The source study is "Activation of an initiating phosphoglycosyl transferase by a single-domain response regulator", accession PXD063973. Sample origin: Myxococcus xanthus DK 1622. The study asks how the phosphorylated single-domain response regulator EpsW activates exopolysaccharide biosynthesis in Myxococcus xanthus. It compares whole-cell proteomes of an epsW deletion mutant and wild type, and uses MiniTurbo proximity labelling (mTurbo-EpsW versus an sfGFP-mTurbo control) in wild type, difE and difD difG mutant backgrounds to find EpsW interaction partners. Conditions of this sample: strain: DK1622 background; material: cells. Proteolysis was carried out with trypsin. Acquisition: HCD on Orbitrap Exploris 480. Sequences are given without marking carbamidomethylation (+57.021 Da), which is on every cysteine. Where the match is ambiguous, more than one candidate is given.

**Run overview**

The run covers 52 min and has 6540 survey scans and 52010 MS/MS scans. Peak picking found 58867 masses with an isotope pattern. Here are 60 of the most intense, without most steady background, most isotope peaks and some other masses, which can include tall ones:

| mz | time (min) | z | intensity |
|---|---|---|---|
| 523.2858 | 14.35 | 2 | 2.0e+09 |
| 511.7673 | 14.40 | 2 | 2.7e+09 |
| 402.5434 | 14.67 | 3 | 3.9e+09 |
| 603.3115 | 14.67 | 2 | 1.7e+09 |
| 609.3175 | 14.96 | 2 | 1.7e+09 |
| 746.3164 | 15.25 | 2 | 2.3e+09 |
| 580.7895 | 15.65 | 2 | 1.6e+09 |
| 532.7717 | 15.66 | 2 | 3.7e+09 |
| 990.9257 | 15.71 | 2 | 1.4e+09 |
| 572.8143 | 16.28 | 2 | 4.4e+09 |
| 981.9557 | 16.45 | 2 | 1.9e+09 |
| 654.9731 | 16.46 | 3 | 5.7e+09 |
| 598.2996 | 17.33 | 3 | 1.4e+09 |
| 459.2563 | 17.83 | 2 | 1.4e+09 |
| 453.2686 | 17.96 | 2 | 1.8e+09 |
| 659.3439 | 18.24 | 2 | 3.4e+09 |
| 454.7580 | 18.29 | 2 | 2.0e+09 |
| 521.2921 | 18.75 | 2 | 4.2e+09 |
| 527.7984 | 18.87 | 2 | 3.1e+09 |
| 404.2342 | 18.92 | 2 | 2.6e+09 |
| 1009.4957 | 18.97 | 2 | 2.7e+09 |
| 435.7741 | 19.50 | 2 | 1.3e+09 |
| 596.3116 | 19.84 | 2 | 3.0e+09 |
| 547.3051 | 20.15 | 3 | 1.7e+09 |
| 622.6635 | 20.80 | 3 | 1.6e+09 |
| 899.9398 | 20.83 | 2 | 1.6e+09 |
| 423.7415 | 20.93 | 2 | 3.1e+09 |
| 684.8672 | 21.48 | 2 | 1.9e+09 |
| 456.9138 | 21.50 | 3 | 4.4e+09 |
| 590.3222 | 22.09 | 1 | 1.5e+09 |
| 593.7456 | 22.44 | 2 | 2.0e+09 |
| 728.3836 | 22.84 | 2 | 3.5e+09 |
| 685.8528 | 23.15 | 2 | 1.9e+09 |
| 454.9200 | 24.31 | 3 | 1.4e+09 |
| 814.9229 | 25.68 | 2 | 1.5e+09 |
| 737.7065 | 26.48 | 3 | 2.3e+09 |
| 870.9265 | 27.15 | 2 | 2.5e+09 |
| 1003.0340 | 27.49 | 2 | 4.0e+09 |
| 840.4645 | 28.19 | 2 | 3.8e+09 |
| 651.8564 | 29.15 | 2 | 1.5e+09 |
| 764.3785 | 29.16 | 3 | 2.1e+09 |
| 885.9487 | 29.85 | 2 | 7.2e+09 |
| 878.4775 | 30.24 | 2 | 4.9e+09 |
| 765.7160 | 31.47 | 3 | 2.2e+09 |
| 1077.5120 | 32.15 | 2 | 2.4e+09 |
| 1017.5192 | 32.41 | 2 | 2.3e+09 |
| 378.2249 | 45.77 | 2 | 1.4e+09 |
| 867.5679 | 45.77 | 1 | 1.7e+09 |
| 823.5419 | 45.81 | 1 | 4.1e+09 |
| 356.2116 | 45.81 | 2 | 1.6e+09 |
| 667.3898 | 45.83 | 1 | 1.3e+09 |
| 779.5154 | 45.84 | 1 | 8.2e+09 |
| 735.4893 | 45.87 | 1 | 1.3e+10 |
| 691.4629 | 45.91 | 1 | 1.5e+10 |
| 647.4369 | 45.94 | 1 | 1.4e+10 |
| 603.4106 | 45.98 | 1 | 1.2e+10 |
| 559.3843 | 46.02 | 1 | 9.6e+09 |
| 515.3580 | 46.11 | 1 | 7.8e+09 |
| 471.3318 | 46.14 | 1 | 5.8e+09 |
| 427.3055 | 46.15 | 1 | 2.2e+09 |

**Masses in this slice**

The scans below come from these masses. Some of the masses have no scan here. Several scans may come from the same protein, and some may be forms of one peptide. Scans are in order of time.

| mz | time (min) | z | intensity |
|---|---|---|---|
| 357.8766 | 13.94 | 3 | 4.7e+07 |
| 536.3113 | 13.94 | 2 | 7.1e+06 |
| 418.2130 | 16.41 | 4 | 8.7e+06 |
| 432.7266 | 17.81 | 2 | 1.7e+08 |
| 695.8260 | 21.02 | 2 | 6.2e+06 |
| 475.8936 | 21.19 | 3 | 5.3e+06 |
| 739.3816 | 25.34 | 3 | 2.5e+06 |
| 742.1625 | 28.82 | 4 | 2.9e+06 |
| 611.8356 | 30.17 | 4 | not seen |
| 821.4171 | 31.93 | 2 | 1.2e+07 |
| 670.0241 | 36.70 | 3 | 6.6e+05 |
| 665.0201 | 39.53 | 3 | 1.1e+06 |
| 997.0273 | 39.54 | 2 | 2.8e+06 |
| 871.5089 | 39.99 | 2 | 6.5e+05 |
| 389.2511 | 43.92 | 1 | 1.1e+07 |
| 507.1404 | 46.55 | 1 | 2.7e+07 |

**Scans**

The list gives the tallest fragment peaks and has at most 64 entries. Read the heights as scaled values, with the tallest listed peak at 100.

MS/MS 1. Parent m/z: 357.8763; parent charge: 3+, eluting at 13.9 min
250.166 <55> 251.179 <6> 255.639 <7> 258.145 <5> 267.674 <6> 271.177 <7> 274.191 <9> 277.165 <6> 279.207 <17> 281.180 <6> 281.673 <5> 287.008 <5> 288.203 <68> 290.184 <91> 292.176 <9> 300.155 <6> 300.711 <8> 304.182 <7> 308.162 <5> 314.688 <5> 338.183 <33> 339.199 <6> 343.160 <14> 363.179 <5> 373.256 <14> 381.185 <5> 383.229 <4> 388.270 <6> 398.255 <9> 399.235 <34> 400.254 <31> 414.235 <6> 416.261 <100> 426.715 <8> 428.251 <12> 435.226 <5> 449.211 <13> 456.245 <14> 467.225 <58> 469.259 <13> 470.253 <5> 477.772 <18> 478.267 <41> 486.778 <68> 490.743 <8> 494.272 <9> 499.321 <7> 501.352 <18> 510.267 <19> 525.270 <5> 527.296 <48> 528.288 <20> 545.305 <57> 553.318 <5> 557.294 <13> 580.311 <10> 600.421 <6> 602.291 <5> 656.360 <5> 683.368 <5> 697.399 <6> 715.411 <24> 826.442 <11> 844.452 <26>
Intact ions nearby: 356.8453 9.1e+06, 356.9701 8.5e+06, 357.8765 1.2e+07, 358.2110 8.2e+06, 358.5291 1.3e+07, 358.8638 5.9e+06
Interpreted peaks: 288.203 y2 | 416.261 y3 | 545.305 y4 | 715.411 y6 | 844.452 y7 | 486.778 y8(2+) | 414.235 b4 | 656.360 b6 | 271.177 y2-NH3 | 399.235 y3-NH3 | 527.296 y4-H2O | 697.399 y6-H2O | 826.442 y7-H2O | 477.772 y8-H2O(2+) | 478.267 y8-NH3(2+) | 339.199 b3-H2O | 258.145 internal KE | 300.155 internal EGL | 428.251 internal KEGL
Sequences that fit:
- VKEGLEQLR (confidence 99%)
Protein: Uncharacterized protein (MXAN_6673, Q1CXT3)
Apparently also in the isolation window: HKDLLEYR [z=3] - 338.183 y2 | 381.185 b3 | 467.225 y3 | 494.272 b4 | 580.311 y4

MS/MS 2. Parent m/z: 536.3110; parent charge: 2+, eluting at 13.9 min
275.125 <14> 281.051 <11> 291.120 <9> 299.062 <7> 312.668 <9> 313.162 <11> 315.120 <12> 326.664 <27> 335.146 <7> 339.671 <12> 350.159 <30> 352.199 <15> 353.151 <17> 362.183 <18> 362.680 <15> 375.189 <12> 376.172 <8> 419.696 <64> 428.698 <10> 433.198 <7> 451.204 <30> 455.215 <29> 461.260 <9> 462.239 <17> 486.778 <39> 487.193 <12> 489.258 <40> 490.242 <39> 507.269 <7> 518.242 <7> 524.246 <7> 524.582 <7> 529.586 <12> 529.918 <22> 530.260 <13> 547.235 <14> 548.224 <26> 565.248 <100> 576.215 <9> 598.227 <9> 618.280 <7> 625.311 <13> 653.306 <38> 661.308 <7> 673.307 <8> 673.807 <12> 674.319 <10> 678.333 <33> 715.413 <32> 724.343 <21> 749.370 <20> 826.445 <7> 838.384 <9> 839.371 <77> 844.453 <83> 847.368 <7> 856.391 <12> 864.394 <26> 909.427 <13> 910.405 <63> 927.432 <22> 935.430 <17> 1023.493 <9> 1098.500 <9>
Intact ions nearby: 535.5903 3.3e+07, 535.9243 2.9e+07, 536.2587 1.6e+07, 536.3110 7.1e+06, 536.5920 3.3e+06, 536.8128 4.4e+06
The same neutral mass as scan 1, at another charge and at about the same time. The peaks in common include that scan's y6, y7 and y8(2+).
Interpreted peaks: 715.413 y6 | 844.453 y7 | 486.778 y8(2+) | 826.445 y7-H2O
Sequences that fit:
- VKEGLEQLR (confidence 90%)
Protein: Uncharacterized protein (MXAN_6673, Q1CXT3)
Apparently also in the isolation window: QLQHYADALNTHHG [z=3] - 350.159 y3 | 451.204 y4 | 507.269 b4 | 565.248 y5 | 678.333 y6 | 749.370 y7 | 856.391 b7 | 864.394 y8 | 927.432 b8 | 935.430 y9 | 1098.500 y10

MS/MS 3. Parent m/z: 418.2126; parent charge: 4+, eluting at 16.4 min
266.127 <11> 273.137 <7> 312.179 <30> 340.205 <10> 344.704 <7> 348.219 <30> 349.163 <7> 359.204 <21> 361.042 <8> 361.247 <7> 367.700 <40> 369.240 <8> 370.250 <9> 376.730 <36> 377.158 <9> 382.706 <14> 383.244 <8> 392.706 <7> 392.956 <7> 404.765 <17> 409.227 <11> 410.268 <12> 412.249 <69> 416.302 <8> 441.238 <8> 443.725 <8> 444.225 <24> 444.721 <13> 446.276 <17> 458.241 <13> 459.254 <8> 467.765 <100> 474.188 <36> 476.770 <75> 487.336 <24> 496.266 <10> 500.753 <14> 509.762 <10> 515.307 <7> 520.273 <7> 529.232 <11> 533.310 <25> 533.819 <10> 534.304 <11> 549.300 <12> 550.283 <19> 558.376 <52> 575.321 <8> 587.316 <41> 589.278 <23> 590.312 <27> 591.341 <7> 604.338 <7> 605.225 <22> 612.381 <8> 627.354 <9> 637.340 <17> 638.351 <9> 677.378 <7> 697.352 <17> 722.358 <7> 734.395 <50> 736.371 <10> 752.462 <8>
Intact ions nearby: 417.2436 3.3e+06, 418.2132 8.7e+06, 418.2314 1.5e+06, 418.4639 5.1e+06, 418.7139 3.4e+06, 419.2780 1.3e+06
Interpreted peaks: 416.302 y3 | 487.336 y4 | 558.376 y5 | 348.219 y6(2+) | 752.462 y7 | 376.730 y7(2+) | 412.249 y8(2+) | 476.770 y9(2+) | 533.310 y10(2+) | 392.956 y14(4+) | 474.188 b4 | 605.225 b5 | 467.765 y9-H2O(2+) | 590.312 y11-NH3(2+) | 266.127 internal AGH
Sequences that fit:
- TQEDMLEAGHAALKR (confidence 99%)
Protein: D-beta-D-heptose 7-phosphate kinase (MXAN_4710, Q1D3A1)

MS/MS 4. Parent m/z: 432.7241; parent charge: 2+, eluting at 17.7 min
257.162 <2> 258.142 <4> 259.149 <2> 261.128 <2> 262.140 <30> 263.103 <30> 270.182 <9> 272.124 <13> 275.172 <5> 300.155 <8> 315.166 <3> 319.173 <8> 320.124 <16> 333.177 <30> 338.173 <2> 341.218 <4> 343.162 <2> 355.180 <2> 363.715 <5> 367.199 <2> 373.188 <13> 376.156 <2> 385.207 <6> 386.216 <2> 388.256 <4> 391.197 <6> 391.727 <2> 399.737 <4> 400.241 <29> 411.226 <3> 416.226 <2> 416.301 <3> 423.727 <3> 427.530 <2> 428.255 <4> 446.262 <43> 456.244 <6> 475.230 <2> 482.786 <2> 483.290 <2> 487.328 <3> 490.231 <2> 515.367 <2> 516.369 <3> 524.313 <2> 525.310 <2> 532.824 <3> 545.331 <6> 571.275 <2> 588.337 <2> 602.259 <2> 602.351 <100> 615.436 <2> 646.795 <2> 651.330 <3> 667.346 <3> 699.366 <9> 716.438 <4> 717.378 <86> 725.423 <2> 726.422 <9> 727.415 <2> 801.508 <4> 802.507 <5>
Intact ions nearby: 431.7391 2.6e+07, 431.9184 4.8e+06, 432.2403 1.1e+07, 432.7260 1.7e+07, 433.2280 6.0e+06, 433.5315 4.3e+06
Interpreted peaks: -
Sequences that fit: unknown

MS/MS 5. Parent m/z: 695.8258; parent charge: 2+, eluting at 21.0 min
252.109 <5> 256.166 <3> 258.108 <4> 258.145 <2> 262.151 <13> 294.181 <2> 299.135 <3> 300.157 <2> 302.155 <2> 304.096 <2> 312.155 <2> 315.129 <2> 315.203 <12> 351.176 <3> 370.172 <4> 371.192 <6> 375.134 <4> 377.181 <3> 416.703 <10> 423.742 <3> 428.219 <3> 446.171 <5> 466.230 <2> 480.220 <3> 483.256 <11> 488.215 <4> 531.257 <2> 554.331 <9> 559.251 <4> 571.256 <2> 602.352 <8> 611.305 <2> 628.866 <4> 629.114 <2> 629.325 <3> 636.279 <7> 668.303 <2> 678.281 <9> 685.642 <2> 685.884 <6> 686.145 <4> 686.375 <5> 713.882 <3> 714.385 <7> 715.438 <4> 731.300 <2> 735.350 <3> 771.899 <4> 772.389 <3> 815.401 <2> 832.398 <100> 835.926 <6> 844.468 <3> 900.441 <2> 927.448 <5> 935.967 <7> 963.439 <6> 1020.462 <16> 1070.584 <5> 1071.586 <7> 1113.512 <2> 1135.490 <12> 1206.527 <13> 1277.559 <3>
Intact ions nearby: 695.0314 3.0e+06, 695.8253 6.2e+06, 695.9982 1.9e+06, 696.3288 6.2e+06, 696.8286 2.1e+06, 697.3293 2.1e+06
Interpreted peaks: 262.151 y2 | 377.181 y3 | 636.279 y5 | 735.350 y6 | 832.398 y7 | 416.703 y7(2+) | 963.439 y8 | 1020.462 y9 | 1135.490 y10 | 1206.527 y11 | 1277.559 y12 | 256.166 b3 | 371.192 b4 | 428.219 b5 | 559.251 b6 | 531.257 a6 | 258.108 internal AAD | 304.096 internal DGM | 315.129 internal AADG | 375.134 internal CVD | 571.256 internal PVCVD
Sequences that fit:
- LAADGMPVCVDSR (confidence 99%)
Protein: D-beta-D-heptose 7-phosphate kinase (MXAN_4710, Q1D3A1)

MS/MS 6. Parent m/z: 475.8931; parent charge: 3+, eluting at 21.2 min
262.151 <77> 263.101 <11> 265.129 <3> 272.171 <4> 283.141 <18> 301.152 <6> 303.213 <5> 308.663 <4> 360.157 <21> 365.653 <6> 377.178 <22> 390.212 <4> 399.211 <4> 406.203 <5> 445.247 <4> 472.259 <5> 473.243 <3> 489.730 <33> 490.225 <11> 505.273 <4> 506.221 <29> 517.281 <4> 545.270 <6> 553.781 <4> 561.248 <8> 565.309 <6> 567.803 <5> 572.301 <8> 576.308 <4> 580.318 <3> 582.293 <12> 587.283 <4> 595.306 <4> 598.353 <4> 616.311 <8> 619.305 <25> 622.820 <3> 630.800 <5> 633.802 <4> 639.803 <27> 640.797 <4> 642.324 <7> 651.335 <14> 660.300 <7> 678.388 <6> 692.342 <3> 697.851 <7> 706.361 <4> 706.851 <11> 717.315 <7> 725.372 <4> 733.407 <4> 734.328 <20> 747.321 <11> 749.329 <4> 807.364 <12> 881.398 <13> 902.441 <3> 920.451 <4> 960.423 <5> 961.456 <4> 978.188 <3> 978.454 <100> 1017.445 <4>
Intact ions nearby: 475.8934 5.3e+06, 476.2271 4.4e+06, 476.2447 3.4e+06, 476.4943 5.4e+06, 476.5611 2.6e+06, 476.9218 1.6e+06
Interpreted peaks: 262.151 y2 | 377.178 y3 | 506.221 y4 | 619.305 y5 | 734.328 y6 | 881.398 y7 | 978.454 y8 | 489.730 y8(2+) | 553.781 y9(2+) | 582.293 y10(2+) | 639.803 y11(2+) | 263.101 b2 | 545.270 b5 | 692.342 b6 | 807.364 b7 | 920.451 b8 | 301.152 y5-H2O(2+) | 630.800 y11-H2O(2+) | 902.441 b8-H2O | 360.157 internal PFD | 473.243 internal PFDL
Sequences that fit:
- FDGKPFDLEDSR (confidence 99%)
Protein: Methyltransferase domain-containing protein (MXAN_1348, Q1DCL8)

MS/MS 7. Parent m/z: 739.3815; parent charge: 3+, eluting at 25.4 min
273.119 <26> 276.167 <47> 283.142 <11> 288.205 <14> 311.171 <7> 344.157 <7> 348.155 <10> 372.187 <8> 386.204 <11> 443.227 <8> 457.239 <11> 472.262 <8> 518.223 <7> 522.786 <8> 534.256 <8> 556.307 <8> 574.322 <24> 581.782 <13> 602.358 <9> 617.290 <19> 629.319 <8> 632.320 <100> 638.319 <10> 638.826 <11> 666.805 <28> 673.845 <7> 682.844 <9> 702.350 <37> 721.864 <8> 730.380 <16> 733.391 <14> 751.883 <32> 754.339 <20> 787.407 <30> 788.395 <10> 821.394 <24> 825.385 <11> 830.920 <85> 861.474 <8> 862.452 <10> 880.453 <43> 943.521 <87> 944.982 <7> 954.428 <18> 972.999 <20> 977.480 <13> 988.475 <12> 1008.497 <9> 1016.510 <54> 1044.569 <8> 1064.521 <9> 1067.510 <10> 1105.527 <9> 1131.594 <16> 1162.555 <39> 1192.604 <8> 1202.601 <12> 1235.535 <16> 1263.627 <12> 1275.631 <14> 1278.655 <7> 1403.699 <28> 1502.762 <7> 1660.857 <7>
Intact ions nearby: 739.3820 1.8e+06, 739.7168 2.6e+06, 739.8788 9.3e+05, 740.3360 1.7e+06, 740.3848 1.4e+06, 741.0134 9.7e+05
Interpreted peaks: 288.205 y2 | 602.358 y5 | 733.391 y6 | 862.452 y7 | 977.480 y8 | 1105.527 y9 | 1162.555 y10 | 581.782 y10(2+) | 1275.631 y11 | 638.319 y11(2+) | 673.845 y12(2+) | 1403.699 y13 | 702.350 y13(2+) | 1502.762 y14 | 751.883 y14(2+) | 787.407 y15(2+) | 1660.857 y16 | 830.920 y16(2+) | 880.453 y17(2+) | 972.999 y19(2+) | 1016.510 y20(2+) | 457.239 b5 | 556.307 b6 | 629.319 y11-H2O(2+) | 1064.521 y21-NH3(2+) | 311.171 b4-H2O | 273.119 internal SGQ | 372.187 internal SGQV | 386.204 internal LSGQ | 638.826 y11(2+) M+1
Sequences that fit:
- ALSGQVSAVGALGQDEMGKELR (confidence 99%)
Protein: D-beta-D-heptose 7-phosphate kinase (MXAN_4710, Q1D3A1)

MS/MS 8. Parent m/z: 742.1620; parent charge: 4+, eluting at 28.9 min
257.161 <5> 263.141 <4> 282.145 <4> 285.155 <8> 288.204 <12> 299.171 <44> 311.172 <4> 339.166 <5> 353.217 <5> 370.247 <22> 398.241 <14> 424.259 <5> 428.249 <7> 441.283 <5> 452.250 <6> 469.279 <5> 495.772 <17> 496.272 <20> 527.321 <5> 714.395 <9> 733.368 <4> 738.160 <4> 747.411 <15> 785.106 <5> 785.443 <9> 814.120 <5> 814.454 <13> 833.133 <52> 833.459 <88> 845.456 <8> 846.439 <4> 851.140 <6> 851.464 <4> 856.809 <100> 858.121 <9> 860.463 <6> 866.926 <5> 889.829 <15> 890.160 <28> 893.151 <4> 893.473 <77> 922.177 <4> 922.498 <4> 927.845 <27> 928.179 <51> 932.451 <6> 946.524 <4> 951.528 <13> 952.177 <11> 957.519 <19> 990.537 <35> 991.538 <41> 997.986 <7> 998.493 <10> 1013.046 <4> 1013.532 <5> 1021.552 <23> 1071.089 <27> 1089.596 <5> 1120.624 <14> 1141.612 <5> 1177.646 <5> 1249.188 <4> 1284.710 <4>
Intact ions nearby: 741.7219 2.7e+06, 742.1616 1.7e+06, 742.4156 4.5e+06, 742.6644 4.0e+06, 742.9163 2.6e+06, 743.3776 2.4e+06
Interpreted peaks: 288.204 y2 | 893.473 y16(2+) | 957.519 y17(2+) | 1021.552 y18(2+) | 1071.089 y19(2+) | 714.395 y19(3+) | 1120.624 y20(2+) | 747.411 y20(3+) | 785.106 y21(3+) | 814.120 y22(3+) | 1249.188 y23(2+) | 833.133 y23(3+) | 1284.710 y24(2+) | 856.809 y24(3+) | 889.829 y25(3+) | 927.845 y26(3+) | 951.528 y27(3+) | 299.171 b3 | 398.241 b4 | 469.279 b5 | 1013.046 y18-NH3(2+) | 282.145 b3-NH3 | 452.250 b5-NH3 | 370.247 a4 | 441.283 a5 | 257.161 internal QK | 285.155 internal ANV | 785.443 y21(3+) M+1 | 814.454 y22(3+) M+1 | 890.160 y25(3+) M+1 | 928.179 y26(3+) M+1
Sequences that fit:
- LANVAGSLVVQKPGTATVSRDELLEELR (confidence 90%)
Protein: D-beta-D-heptose 7-phosphate kinase (MXAN_4710, Q1D3A1)

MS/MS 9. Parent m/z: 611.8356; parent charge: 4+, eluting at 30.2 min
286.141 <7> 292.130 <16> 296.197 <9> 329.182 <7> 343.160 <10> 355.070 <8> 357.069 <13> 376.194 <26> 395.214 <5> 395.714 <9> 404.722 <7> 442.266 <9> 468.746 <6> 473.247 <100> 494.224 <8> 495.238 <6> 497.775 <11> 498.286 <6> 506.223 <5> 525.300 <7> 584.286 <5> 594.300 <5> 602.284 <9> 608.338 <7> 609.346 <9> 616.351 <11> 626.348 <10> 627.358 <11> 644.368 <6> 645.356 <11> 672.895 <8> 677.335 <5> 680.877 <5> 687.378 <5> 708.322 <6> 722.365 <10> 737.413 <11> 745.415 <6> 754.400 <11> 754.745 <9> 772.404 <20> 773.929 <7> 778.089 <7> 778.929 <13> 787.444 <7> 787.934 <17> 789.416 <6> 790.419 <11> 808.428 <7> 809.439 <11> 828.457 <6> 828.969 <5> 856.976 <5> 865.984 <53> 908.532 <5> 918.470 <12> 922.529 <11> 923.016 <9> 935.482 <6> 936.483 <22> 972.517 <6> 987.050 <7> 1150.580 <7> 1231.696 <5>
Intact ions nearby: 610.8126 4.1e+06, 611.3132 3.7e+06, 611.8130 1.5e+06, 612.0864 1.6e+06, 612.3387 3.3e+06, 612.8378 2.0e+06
Interpreted peaks: -
Sequences that fit: none found

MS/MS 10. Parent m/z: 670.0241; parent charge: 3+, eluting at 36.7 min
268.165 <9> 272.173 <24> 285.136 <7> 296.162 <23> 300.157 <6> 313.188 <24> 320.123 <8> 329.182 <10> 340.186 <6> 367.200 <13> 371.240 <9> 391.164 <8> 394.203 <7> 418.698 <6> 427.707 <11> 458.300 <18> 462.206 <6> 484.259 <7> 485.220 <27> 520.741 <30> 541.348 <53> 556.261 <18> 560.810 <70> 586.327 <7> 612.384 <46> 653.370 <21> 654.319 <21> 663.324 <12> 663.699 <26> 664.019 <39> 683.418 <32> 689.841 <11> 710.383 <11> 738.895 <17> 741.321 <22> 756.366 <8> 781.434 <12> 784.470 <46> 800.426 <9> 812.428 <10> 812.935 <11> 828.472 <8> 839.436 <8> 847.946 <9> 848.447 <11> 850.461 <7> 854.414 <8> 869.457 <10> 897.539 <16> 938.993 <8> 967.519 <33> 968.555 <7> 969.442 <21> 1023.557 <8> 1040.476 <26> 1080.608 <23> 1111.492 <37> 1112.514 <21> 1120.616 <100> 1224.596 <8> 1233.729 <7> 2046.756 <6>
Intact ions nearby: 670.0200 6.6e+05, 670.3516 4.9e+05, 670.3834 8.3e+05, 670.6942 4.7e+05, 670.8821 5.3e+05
Interpreted peaks: 272.173 y2 | 371.240 y3 | 541.348 y5 | 612.384 y6 | 683.418 y7 | 784.470 y8 | 285.136 b2 | 741.321 b6 | 854.414 b7 | 427.707 b7(2+) | 969.442 b8 | 485.220 b8(2+) | 1040.476 b9 | 520.741 b9(2+) | 556.261 b10(2+) | 1224.596 b11 | 663.324 b12(2+) | 418.698 b7-H2O(2+) | 654.319 b12-H2O(2+) | 689.841 b13-H2O(2+) | 664.019 parent-H2O(3+) | 300.157 internal LDA | 313.188 internal AAGL
Sequences that fit:
- HFTPEELDAALTAAGLVPR (confidence 99%)
Protein: Methyltransferase domain-containing protein (MXAN_1348, Q1DCL8)

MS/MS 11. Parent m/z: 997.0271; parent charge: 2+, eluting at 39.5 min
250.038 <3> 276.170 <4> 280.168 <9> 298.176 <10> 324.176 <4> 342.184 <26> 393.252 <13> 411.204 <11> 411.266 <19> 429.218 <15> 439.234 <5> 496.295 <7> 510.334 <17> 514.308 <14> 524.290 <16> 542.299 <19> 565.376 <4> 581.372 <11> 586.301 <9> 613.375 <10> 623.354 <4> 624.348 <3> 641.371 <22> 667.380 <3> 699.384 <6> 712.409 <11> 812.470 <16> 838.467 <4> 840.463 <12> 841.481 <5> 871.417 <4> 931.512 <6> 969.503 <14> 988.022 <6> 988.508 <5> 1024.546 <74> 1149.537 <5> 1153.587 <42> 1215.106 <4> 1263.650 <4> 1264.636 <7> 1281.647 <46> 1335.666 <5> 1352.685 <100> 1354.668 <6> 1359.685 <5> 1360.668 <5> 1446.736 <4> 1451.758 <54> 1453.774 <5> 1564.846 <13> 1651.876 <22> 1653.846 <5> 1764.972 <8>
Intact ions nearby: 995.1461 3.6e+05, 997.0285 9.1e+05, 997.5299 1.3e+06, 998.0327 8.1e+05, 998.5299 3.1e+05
Interpreted peaks: 276.170 y2 | 439.234 y3 | 586.301 y4 | 699.384 y5 | 812.470 y6 | 1024.546 y8 | 1153.587 y9 | 1281.647 y10 | 1352.685 y11 | 1451.758 y12 | 1564.846 y13 | 1651.876 y14 | 1764.972 y15 | 931.512 y16(2+) | 342.184 b3 | 429.218 b4 | 542.299 b5 | 641.371 b6 | 712.409 b7 | 840.463 b8 | 969.503 b9 | 1263.650 y10-H2O | 1264.636 y10-NH3 | 1335.666 y11-NH3 | 324.176 b3-H2O | 411.204 b4-H2O | 524.290 b5-H2O | 623.354 b6-H2O | 514.308 a5 | 613.375 a6 | 988.022 parent-H2O(2+) | 988.508 parent-NH3(2+) | 280.168 internal PLS-H2O | 298.176 internal PLS | 510.334 internal PLSLV | 581.372 internal PLSLVA
Sequences that fit:
- MPLSLVAQEPDLLFYTR (confidence 99%)
Protein: Methyltransferase domain-containing protein (MXAN_1348, Q1DCL8)

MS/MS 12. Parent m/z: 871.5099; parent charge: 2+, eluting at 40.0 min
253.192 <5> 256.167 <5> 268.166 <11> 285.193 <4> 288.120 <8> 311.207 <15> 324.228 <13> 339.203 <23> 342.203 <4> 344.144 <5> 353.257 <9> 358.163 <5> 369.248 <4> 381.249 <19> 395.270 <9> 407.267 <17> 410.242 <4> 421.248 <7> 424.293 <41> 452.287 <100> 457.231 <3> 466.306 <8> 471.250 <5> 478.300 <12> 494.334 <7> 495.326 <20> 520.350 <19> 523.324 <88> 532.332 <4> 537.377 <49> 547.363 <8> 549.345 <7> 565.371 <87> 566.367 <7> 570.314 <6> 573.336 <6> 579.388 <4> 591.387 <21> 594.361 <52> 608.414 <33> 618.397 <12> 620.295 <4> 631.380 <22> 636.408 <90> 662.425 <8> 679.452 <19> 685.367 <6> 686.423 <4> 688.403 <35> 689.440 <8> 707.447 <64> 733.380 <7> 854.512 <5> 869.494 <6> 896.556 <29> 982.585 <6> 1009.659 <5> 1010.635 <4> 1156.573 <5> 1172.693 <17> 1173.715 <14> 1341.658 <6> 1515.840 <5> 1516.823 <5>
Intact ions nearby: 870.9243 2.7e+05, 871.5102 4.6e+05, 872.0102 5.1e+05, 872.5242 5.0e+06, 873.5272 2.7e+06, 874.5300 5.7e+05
Interpreted peaks: 573.336 y6 | 686.423 y7 | 896.556 y9 | 1009.659 y10 | 1172.693 y11 | 1515.840 y14 | 342.203 b3 | 471.250 b4 | 570.314 b5 | 733.380 b6
Sequences that fit:
- LIDEVYLPLIGANLAK (confidence 90%)
Protein: DNA repair protein (MXAN_3572, Q1D6G1)

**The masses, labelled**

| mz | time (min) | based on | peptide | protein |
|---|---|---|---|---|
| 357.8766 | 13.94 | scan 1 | VKEGLEQLR | Uncharacterized protein (Q1CXT3) |
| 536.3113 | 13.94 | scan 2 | VKEGLEQLR | Uncharacterized protein (Q1CXT3) |
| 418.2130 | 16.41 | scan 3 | TQEDMLEAGHAALKR | D-beta-D-heptose 7-phosphate kinase (Q1D3A1) |
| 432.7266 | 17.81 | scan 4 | not assigned | - |
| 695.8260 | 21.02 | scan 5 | LAADGMPVCVDSR | D-beta-D-heptose 7-phosphate kinase (Q1D3A1) |
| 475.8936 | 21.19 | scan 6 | FDGKPFDLEDSR | Methyltransferase domain-containing protein (Q1DCL8) |
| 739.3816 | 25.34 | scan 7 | ALSGQVSAVGALGQDEMGKELR | D-beta-D-heptose 7-phosphate kinase (Q1D3A1) |
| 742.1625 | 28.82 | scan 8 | LANVAGSLVVQKPGTATVSRDELLEELR | D-beta-D-heptose 7-phosphate kinase (Q1D3A1) |
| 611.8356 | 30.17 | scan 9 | not assigned | - |
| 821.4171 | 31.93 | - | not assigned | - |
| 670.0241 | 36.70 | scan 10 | HFTPEELDAALTAAGLVPR | Methyltransferase domain-containing protein (Q1DCL8) |
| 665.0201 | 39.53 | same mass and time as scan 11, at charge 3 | MPLSLVAQEPDLLFYTR | Methyltransferase domain-containing protein (Q1DCL8) |
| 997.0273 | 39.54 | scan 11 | MPLSLVAQEPDLLFYTR | Methyltransferase domain-containing protein (Q1DCL8) |
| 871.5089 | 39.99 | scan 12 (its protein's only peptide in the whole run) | LIDEVYLPLIGANLAK | DNA repair protein (Q1D6G1) (rests on one peptide) |
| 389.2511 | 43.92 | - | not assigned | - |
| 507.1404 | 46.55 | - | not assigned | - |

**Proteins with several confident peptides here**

- Scans 3, 5, 7 and 8: 4 peptides of D-beta-D-heptose 7-phosphate kinase (MXAN_4710, Q1D3A1). These scans cover residues 65-86, 178-190, 219-233 and 298-325 of its 328 residues.
- Scans 6, 10 and 11: 3 peptides of Methyltransferase domain-containing protein (MXAN_1348, Q1DCL8). These scans cover residues 44-60, 224-242 and 248-259 of its 266 residues.